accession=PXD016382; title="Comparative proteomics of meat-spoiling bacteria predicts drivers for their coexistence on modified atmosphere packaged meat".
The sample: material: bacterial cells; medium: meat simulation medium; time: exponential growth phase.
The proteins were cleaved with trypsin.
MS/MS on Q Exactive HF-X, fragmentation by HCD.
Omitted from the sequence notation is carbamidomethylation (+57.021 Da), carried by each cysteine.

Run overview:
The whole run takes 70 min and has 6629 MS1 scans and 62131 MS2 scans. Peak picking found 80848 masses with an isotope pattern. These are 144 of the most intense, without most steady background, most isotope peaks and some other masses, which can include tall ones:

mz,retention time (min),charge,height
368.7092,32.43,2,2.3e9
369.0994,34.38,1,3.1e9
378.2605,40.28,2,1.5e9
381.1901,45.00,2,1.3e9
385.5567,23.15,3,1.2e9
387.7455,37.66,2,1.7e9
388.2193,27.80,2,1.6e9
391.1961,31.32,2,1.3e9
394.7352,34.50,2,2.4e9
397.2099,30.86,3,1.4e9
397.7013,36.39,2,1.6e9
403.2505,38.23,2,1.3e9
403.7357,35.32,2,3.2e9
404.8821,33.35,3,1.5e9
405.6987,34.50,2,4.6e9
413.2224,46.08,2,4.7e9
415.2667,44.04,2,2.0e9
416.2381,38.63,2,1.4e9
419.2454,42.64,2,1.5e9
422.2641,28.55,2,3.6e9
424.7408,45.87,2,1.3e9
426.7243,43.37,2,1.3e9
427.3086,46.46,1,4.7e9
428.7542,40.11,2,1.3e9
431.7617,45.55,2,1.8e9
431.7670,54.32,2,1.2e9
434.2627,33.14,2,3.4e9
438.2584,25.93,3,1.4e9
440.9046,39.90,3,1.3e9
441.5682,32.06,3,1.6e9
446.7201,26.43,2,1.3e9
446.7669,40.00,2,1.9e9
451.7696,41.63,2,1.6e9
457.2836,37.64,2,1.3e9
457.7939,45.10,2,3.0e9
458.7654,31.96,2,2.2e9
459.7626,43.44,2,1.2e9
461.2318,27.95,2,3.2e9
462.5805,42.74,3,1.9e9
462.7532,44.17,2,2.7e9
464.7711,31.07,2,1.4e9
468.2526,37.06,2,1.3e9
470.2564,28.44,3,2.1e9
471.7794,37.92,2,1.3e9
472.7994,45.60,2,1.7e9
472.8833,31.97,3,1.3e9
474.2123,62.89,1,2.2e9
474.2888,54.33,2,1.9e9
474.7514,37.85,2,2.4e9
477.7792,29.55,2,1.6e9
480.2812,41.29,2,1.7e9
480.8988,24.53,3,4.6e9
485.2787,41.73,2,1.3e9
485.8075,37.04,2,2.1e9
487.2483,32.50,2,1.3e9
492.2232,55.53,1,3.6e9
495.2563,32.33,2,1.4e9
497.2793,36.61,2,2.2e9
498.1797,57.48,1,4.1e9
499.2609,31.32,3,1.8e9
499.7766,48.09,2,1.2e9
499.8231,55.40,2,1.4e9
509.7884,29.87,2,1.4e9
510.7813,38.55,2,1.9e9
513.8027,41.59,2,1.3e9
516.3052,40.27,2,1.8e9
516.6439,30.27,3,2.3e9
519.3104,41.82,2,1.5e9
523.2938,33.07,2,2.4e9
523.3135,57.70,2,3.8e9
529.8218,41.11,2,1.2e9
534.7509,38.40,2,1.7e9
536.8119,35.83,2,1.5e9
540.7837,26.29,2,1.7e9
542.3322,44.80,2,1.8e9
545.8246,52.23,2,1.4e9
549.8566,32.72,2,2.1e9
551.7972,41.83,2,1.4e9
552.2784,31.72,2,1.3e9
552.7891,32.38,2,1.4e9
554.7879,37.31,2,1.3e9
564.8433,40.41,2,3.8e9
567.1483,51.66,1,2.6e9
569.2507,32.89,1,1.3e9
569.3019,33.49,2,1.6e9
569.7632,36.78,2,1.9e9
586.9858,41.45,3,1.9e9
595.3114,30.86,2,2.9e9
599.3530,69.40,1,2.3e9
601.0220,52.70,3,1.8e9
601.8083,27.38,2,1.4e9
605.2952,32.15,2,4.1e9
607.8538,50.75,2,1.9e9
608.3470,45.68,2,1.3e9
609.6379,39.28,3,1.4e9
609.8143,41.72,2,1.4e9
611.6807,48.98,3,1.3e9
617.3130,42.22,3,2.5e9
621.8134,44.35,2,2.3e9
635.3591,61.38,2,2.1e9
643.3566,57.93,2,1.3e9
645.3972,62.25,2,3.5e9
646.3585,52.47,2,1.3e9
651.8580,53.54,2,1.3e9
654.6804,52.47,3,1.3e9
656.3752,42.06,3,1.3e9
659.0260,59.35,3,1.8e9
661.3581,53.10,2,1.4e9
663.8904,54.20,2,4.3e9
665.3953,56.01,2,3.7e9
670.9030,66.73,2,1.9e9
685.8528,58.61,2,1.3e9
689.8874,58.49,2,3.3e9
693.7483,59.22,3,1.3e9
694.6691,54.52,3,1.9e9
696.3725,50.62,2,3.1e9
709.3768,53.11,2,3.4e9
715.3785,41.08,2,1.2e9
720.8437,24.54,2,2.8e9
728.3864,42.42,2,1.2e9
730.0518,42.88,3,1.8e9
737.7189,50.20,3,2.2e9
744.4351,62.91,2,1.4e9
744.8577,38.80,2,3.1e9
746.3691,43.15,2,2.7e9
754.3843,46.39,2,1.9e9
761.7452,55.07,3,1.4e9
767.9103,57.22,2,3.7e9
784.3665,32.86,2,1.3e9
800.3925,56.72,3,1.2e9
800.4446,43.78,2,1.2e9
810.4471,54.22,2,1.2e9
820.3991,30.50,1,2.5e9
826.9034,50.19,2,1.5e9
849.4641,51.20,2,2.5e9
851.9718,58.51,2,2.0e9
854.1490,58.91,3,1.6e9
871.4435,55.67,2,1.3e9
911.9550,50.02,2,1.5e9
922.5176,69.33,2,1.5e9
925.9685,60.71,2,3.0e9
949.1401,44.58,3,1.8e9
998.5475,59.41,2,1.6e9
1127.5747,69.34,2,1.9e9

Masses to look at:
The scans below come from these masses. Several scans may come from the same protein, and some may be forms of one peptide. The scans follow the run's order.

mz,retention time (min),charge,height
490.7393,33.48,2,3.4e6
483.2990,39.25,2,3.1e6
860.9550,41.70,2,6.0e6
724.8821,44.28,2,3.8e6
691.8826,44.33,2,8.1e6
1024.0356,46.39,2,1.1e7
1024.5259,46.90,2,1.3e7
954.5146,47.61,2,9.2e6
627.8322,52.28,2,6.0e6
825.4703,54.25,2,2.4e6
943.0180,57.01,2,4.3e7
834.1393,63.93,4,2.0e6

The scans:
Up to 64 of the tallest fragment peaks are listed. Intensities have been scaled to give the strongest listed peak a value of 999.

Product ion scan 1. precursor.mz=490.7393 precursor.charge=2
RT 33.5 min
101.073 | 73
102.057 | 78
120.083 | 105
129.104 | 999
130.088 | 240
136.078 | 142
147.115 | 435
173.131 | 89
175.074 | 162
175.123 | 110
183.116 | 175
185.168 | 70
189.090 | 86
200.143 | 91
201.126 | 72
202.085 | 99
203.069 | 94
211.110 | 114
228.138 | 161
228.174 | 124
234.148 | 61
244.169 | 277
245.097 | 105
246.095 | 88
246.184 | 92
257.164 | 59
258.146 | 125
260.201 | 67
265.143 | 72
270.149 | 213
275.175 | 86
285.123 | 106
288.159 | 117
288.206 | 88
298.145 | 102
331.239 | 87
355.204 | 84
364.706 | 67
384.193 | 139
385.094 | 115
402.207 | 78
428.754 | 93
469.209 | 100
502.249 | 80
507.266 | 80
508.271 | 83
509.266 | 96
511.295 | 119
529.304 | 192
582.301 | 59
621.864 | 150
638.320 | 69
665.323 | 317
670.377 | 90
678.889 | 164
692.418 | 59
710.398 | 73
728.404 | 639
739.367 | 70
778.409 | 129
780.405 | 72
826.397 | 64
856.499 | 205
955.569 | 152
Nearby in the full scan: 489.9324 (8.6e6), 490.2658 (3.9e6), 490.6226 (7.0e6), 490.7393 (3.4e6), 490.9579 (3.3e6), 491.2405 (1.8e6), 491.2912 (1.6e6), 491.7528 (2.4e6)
Top candidate: DSLYEEPK (more likely than not, 80%); alternatively something else (less likely, 20%)
Fragment annotation: 102.057: immonium E | 129.104: y1-H2O | 130.088: y1-NH3 | 136.078: immonium Y | 147.115: y1 | 175.074: a2 | 203.069: b2 | 244.169: y2 | 288.159: a3 | 298.145: b3-H2O | 355.204: y3-H2O | 665.323: y5 | 778.409: y6
Likely interfering peptide: INSTVVKPANDAIK/3 at m/z 490.62, with 228.138: b2 | 260.201: y2 | 331.239: y3 | 728.404: y7 | 856.499: y8 | 955.569: y9

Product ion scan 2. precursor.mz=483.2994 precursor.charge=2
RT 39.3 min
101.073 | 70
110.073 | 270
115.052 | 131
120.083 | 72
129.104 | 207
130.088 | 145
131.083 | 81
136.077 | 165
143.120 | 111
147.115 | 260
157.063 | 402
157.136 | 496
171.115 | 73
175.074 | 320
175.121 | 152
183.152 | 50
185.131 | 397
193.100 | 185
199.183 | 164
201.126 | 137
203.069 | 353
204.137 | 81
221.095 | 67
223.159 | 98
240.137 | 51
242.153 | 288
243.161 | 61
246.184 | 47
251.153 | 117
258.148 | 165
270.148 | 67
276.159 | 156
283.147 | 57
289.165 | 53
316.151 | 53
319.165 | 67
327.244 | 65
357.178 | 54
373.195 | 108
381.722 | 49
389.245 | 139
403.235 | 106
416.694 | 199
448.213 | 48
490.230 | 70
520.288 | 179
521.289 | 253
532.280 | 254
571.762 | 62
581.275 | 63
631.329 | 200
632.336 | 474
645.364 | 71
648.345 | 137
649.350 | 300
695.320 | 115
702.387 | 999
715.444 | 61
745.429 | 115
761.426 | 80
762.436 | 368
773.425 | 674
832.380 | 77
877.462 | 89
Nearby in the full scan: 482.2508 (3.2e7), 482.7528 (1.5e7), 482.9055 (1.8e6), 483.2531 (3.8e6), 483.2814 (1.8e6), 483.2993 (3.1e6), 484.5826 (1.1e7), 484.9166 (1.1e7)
Top candidate: HLVLIAN(+0.98)GK (about even, 40%); alternatively something else (about even, 60%)
Fragment annotation: 110.073: immonium H | 129.104: y1-H2O | 130.088: y1-NH3 | 147.115: y1 | 204.137: y2 | 223.159: a2 | 251.153: b2 | 319.165: y3 | 715.444: y7 | 745.429: b7-NH3

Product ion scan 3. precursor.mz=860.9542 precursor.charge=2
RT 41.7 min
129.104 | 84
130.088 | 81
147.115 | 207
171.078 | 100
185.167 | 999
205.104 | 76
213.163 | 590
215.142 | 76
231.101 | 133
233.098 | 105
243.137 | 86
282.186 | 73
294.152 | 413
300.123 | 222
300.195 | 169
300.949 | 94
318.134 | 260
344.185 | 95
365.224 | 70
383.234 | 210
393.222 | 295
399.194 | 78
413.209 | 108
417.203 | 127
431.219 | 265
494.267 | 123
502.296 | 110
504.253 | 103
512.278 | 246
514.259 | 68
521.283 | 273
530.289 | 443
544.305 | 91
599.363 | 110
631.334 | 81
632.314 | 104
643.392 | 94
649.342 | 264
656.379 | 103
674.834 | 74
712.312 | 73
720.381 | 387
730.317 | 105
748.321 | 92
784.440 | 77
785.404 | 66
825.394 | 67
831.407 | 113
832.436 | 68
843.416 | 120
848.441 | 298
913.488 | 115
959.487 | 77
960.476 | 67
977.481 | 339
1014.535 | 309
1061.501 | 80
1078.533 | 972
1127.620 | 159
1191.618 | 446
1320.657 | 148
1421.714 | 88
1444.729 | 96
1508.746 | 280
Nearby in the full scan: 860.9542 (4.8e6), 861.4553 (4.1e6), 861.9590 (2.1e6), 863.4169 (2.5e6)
Top candidate: VISTEITEQAQQVM(+15.99)K (almost certain, 99%)
Fragment annotation: 129.104: y1-H2O | 130.088: y1-NH3 | 147.115: y1 | 185.167: a2 | 213.163: b2 | 215.142: internal IT | 231.101: internal TE | 243.137: internal EI | 282.186: b3-H2O | 294.152: y2 | 300.123: internal STE-H2O | 300.195: b3 | 318.134: internal STE | 344.185: internal TEI | 383.234: b4-H2O | 393.222: y3 | 431.219: internal ISTE | 502.296: a5 | 504.253: y4-NH3 | 512.278: b5-H2O | 521.283: y4 | 530.289: b5 | 632.314: y5-NH3 | 649.342: y5 | 656.379: y6-CH4SO | 720.381: y6 | 784.440: y7-CH4SO | 831.407: y7-NH3 | 848.441: y7 | 913.488: y8-CH4SO | 977.481: y8 | 1014.535: y9-CH4SO | 1061.501: y9-NH3 | 1078.533: y9 | 1127.620: y10-CH4SO | 1191.618: y10 | 1320.657: y11 | 1421.714: y12 | 1508.746: y13

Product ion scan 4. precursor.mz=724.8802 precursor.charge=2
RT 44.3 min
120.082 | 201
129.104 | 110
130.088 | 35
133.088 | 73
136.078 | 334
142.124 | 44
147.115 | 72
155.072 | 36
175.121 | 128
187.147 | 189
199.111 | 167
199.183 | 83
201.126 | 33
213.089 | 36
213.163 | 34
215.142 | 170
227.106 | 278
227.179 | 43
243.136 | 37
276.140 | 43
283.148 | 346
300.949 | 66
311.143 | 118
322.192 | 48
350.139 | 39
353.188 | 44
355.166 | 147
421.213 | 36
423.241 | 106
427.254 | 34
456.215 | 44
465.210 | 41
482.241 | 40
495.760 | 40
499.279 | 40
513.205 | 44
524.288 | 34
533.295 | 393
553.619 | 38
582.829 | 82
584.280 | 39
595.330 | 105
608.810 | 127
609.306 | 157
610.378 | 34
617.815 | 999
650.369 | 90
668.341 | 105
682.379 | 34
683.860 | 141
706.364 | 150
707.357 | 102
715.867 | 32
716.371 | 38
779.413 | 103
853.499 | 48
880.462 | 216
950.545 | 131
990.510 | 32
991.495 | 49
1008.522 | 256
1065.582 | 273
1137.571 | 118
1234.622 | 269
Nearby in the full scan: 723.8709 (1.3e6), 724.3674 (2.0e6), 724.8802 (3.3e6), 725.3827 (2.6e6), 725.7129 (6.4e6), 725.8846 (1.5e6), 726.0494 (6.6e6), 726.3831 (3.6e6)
Top candidate: ITPEQTENLTFR (almost certain, 99%)
Fragment annotation: 120.082: immonium F | 175.121: y1 | 187.147: a2 | 199.111: internal TP | 215.142: b2 | 227.106: internal PE | 322.192: y2 | 355.166: internal PEQ | 423.241: y3 | 456.215: internal TPEQ | 495.760: y8-H2O++ | 608.810: y10-H2O++ | 609.306: y10-NH3++ | 617.815: y10++ | 650.369: y5 | 668.341: y11++ | 716.371: p-NH3++ | 779.413: y6 | 880.462: y7 | 990.510: y8-H2O | 991.495: y8-NH3 | 1008.522: y8 | 1137.571: y9 | 1234.622: y10

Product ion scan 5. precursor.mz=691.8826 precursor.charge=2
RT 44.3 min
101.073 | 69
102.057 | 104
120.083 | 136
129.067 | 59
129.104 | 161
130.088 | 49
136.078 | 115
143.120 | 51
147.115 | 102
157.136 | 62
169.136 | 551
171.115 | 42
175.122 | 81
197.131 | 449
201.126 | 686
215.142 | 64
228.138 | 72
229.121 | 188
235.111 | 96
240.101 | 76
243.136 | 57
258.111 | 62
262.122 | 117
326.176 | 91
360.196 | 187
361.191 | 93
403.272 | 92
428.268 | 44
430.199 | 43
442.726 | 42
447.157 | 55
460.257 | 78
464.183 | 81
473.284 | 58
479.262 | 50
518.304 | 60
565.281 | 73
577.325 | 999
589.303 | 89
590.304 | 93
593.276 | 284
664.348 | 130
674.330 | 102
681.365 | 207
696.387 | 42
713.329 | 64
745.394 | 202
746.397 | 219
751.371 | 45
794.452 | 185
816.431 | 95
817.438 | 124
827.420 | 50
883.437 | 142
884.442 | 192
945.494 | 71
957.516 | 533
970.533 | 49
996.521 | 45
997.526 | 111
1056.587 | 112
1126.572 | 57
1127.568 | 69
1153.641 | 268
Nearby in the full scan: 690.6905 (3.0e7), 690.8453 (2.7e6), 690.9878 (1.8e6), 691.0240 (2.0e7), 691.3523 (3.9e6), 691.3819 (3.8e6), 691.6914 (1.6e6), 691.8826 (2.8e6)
Top candidate: no reliable match

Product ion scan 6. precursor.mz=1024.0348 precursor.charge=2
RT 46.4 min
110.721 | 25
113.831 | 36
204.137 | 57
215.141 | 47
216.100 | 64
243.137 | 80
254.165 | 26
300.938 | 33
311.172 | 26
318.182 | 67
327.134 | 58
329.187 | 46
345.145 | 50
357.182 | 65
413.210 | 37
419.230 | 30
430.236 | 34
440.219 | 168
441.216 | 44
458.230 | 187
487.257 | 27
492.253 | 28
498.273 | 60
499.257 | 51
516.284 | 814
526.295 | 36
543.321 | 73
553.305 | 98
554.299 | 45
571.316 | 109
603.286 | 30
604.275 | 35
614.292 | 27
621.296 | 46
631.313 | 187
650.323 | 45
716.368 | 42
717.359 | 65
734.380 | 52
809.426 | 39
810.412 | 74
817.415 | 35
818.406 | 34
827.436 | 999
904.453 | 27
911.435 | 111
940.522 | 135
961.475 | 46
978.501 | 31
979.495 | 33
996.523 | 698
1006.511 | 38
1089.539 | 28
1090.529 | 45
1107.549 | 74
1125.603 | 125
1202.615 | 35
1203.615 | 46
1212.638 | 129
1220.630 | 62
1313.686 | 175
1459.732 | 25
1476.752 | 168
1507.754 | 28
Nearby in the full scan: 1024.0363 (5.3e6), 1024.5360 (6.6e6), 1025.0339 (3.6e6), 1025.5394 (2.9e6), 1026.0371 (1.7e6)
Top candidate: IENTLYTSGQIPVDPTNGK (almost certain, 99%)
Fragment annotation: 204.137: y2 | 215.141: a2 | 216.100: internal NT | 243.137: b2 | 318.182: y3 | 327.134: internal ENT-H2O | 329.187: a3 | 345.145: internal ENT | 357.182: b3 | 413.210: internal VDPT | 419.230: y4 | 430.236: a4 | 440.219: b4-H2O | 458.230: b4 | 492.253: internal NTLY | 498.273: y5-H2O | 499.257: y5-NH3 | 516.284: y5 | 543.321: a5 | 553.305: b5-H2O | 554.299: y11-H2O++ | 571.316: b5 | 614.292: y6-NH3 | 631.313: y6 | 716.368: b6-H2O | 717.359: b6-NH3 | 734.380: b6 | 809.426: y8-H2O | 810.412: y8-NH3 | 817.415: b7-H2O | 818.406: b7-NH3 | 827.436: y8 | 904.453: b8-H2O | 940.522: y9 | 961.475: b9-H2O | 1089.539: b10-H2O | 1090.529: b10-NH3 | 1107.549: b10 | 1125.603: y11 | 1202.615: b11-H2O | 1203.615: b11-NH3 | 1212.638: y12 | 1220.630: b11 | 1313.686: y13 | 1459.732: y14-NH3 | 1476.752: y14

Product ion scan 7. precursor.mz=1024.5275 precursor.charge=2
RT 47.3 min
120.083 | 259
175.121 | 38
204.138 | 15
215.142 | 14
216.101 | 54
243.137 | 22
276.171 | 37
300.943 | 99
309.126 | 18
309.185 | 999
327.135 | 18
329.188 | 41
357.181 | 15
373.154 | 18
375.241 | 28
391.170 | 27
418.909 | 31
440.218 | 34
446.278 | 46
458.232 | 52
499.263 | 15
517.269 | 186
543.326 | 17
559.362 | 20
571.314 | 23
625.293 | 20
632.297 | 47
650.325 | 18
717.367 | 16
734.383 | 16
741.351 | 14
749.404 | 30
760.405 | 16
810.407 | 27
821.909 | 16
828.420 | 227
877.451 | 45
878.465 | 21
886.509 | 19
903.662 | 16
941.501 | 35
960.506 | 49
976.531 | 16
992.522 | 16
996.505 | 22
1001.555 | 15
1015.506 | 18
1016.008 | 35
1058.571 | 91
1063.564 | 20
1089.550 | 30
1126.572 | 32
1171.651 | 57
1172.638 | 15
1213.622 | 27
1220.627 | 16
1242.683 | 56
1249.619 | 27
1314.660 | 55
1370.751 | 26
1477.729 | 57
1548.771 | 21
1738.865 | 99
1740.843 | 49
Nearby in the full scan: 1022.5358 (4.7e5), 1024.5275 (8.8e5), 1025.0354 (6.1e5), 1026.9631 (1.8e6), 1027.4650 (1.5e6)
Against scan 6, this peptide measures about 0.99 Da heavier. Recurring here: that scan's b2, b3, b4, b5, b6, b11 and y2. Moved by the same mass: scan 6's y5 to 517.269, y6 to 632.297, y8 to 828.420, y9 to 941.501, y11 to 1126.572.
Top candidate: IENTLYTSGQIPVDPTN(+0.98)GK (highly likely, 90%)
Fragment annotation: 204.138: y2 | 215.142: a2 | 243.137: b2 | 329.188: a3 | 357.181: b3 | 440.218: b4-H2O | 458.232: b4 | 499.263: y5-H2O | 517.269: y5 | 571.314: b5 | 625.293: internal PVDPTN(+0.98) | 632.297: y6 | 717.367: b6-NH3 | 734.383: b6 | 810.407: y8-H2O | 828.420: y8 | 941.501: y9 | 1015.506: p-H2O++ | 1016.008: p-NH3++ | 1089.550: b10-H2O | 1126.572: y11 | 1213.622: y12 | 1220.627: b11 | 1314.660: y13 | 1477.729: y14

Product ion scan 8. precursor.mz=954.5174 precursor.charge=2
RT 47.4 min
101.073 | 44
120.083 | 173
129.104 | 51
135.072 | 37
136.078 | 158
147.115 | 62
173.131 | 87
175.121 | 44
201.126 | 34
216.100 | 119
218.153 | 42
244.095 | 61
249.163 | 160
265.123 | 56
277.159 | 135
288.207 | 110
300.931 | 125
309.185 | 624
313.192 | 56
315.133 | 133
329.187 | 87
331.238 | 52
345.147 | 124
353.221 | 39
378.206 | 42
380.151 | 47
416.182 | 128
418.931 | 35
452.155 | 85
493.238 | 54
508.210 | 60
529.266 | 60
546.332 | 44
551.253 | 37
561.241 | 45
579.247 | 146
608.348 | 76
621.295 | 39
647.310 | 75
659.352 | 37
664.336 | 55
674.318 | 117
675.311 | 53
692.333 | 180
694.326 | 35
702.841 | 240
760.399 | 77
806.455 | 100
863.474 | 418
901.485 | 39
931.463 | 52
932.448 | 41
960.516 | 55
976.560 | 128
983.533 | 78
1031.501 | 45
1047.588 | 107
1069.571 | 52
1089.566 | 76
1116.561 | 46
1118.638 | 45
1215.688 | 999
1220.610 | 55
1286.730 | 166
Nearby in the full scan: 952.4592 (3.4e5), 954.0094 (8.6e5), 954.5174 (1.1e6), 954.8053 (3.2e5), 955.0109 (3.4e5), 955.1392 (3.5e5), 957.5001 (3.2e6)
Top candidate: IYTDQAPAAIGPYSQAIK as its M+1 isotope (almost certain, 98%)
Fragment annotation: 101.073: immonium Q | 129.104: y1-H2O | 136.078: immonium Y | 147.115: y1 | 216.100: internal SQ | 244.095: internal DQ | 249.163: a2 | 265.123: internal YT | 277.159: b2 | 313.192: internal QAI | 315.133: internal DQA | 331.238: y3 | 345.147: internal TDQ | 353.221: internal PAAI | 378.206: b3 | 380.151: internal YTD | 416.182: internal TDQA | 493.238: b4 | 508.210: internal YTDQ | 546.332: y5 | 608.348: y12++ | 621.295: b5 | 664.336: a6 | 674.318: b6-H2O | 675.311: b6-NH3 | 692.333: b6 | 806.455: y7 | 863.474: y8 | 931.463: b9 | 976.560: y9 | 1047.588: y10 | 1118.638: y11 | 1215.688: y12 | 1286.730: y13

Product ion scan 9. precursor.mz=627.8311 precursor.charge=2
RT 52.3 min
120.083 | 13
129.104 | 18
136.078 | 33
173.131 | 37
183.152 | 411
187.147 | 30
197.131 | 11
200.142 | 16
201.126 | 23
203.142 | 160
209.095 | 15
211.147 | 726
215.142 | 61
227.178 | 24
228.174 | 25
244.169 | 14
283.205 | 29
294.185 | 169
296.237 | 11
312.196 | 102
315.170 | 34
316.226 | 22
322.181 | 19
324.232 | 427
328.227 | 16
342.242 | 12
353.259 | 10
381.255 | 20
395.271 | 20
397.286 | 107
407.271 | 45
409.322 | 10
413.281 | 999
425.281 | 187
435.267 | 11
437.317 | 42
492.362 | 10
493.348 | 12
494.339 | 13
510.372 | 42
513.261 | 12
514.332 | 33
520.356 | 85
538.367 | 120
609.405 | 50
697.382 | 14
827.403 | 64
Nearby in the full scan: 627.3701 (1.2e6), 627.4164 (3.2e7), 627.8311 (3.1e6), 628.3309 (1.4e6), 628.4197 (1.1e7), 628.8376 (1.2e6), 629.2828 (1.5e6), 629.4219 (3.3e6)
Top candidate: SLNIPFYGTDK (highly likely, 90%)
Fragment annotation: 120.083: immonium F | 136.078: immonium Y | 173.131: a2 | 201.126: b2 | 315.170: b3 | 827.403: y7

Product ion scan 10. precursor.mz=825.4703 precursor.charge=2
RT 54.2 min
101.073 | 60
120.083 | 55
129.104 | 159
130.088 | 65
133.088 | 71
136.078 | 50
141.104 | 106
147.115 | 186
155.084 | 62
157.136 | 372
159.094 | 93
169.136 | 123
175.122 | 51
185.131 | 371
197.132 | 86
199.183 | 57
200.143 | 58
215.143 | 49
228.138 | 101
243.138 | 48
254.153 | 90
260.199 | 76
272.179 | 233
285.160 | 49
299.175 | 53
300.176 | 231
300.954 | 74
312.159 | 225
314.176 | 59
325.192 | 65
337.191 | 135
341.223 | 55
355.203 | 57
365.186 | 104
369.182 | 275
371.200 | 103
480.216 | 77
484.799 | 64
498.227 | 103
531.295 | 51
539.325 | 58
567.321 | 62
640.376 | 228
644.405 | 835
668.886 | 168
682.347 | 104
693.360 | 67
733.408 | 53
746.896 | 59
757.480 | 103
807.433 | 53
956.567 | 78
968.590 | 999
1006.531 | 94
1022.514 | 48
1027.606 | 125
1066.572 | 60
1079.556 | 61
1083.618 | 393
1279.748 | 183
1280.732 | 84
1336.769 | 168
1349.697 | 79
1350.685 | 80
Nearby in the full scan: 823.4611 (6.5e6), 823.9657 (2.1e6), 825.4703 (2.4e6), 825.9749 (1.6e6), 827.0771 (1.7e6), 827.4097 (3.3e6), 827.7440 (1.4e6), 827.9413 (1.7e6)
Top candidate: ALEGPVDPNIPSSILK (almost certain, 99%)
Fragment annotation: 129.104: y1-H2O | 130.088: y1-NH3 | 147.115: y1 | 155.084: internal GP | 157.136: a2 | 169.136: internal PV-CO | 185.131: b2 | 197.132: internal PV | 200.143: internal NI-CO | 215.143: internal LE-CO | 228.138: internal NI | 243.138: internal LE | 254.153: internal GPV | 260.199: y2 | 312.159: internal PVD | 314.176: b3 | 325.192: internal PNI | 369.182: internal GPVD | 371.200: b4 | 484.799: y9++ | 539.325: a6 | 567.321: b6 | 640.376: y12++ | 644.405: y6 | 668.886: y13++ | 682.347: b7 | 733.408: y14++ | 968.590: y9 | 1006.531: b10 | 1083.618: y10 | 1279.748: y12 | 1336.769: y13

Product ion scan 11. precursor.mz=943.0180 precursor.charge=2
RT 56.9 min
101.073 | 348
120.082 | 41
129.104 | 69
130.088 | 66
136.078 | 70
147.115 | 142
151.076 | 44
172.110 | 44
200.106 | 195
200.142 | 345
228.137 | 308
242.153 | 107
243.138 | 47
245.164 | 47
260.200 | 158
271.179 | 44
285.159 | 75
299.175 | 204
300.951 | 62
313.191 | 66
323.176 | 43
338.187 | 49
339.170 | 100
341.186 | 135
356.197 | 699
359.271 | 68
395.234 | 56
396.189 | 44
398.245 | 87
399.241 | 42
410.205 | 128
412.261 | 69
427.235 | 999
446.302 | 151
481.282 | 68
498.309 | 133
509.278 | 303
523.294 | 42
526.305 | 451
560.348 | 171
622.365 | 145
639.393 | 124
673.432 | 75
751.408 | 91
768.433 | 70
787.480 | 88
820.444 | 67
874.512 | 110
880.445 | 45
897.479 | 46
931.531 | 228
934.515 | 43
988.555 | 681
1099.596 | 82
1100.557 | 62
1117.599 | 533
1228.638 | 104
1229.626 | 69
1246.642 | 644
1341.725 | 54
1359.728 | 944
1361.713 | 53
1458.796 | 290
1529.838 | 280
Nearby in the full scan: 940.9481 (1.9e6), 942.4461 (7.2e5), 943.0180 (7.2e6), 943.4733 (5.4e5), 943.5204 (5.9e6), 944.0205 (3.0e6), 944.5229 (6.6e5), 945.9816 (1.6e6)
Top candidate: NLQAVLEEGGSNLNSVIK (almost certain, 99%)
Fragment annotation: 101.073: immonium Q | 129.104: y1-H2O | 130.088: y1-NH3 | 147.115: y1 | 172.110: internal QA-CO | 200.106: internal QA | 200.142: a2 | 228.137: b2 | 242.153: internal LQ | 243.138: internal LE | 260.200: y2 | 299.175: internal QAV | 313.191: internal LQA | 338.187: b3-H2O | 339.170: b3-NH3 | 356.197: b3 | 359.271: y3 | 399.241: a4 | 410.205: b4-NH3 | 412.261: internal LQAV | 427.235: b4 | 446.302: y4 | 498.309: a5 | 509.278: b5-NH3 | 526.305: b5 | 560.348: y5 | 622.365: b6-NH3 | 639.393: b6 | 673.432: y6 | 751.408: b7-NH3 | 768.433: b7 | 787.480: y7 | 820.444: y16-H2O++ | 874.512: y8 | 880.445: b8-NH3 | 897.479: b8 | 931.531: y9 | 988.555: y10 | 1099.596: y11-H2O | 1117.599: y11 | 1228.638: y12-H2O | 1229.626: y12-NH3 | 1246.642: y12 | 1341.725: y13-H2O | 1359.728: y13 | 1458.796: y14 | 1529.838: y15

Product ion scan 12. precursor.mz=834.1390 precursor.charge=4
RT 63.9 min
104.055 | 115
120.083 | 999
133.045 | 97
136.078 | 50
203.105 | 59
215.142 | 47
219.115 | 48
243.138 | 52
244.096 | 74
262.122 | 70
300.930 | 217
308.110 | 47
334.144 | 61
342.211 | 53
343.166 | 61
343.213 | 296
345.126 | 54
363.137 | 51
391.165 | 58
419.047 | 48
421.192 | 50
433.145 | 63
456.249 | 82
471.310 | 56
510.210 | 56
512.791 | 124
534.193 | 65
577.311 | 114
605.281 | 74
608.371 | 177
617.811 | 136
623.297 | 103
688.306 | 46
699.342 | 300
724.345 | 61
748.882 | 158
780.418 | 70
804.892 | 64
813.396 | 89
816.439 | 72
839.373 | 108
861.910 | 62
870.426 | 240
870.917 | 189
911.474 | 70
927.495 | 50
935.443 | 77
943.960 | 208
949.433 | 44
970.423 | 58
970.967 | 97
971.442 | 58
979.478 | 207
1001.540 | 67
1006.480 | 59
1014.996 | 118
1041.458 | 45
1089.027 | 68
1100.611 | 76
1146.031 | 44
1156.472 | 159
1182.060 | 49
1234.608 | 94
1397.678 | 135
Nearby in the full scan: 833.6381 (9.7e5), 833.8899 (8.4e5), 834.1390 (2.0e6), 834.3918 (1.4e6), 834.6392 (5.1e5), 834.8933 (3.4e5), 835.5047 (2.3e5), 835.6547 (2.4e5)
Top candidate: TTCFLTDMADFAAFNEVYGSYFGDHKPAR as its M+2 isotope (almost certain, 99%)
Fragment annotation: 104.055: immonium M | 120.083: immonium F | 133.045: immonium C(cam) | 136.078: immonium Y | 203.105: b2 | 215.142: internal LT | 219.115: internal FA | 244.096: internal NE | 262.122: internal FN | 308.110: internal CF | 334.144: internal ADF | 343.166: internal NEV | 343.213: y3 | 345.126: b3-H2O | 363.137: b3 | 391.165: internal FNE | 433.145: internal DMAD | 471.310: y4 | 510.210: b4 | 605.281: b5-H2O | 608.371: y5 | 617.811: y11++ | 623.297: b5 | 699.342: y12++ | 724.345: b6 | 748.882: y13++ | 780.418: y7 | 804.892: y14-NH3++ | 813.396: y14++ | 839.373: b7 | 861.910: y15-NH3++ | 870.426: y15++ | 927.495: y8 | 935.443: y16-NH3++ | 943.960: y16++ | 970.423: b8 | 970.967: y17-NH3++ | 979.478: y17++ | 1006.480: y18-NH3++ | 1014.996: y18++ | 1041.458: b9 | 1146.031: y20++ | 1156.472: b10 | 1234.608: y11 | 1397.678: y12

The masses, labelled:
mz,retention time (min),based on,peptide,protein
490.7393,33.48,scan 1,DSLYEEPK (uncertain),"ComEC/Rec2 family competence protein (A0AAW9JTB1), if the peptide is right"
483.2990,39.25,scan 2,HLVLIAN(+0.98)GK (only a guess),"Glucosamine-6-phosphate deaminase (A0AAW9K614), if the peptide is right"
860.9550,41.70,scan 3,VISTEITEQAQQVM(+15.99)K,RidA family protein (A0AAW9JT25)
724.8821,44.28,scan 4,ITPEQTENLTFR,ComEC/Rec2 family competence protein (A0AAW9JTB1)
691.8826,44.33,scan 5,not assigned,-
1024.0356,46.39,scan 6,IENTLYTSGQIPVDPTNGK,RidA family protein (A0AAW9JT25)
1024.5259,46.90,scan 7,IENTLYTSGQIPVDPTN(+0.98)GK,RidA family protein (A0AAW9JT25)
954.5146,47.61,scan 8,IYTDQAPAAIGPYSQAIK as its M+1 isotope,RidA family protein (A0AAW9JT25)
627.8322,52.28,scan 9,SLNIPFYGTDK,ComEC/Rec2 family competence protein (A0AAW9JTB1)
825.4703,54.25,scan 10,ALEGPVDPNIPSSILK,Glucosamine-6-phosphate deaminase (A0AAW9K614)
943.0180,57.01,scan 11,NLQAVLEEGGSNLNSVIK,RidA family protein (A0AAW9JT25)
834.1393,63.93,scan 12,TTCFLTDMADFAAFNEVYGSYFGDHKPAR as its M+2 isotope,RidA family protein (A0AAW9JT25)

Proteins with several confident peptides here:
- Scans 3, 6, 7, 8, 11 and 12: 5 peptides of RidA family protein (RAK27_03650, A0AAW9JT25). These scans cover residues 5-103 of its 125 residues.
- Scans 4 and 9: 2 peptides of ComEC/Rec2 family competence protein (RAK27_07530, A0AAW9JTB1). These scans cover residues 72-83 and 303-313 of its 333 residues. Scan 1 may belong here too.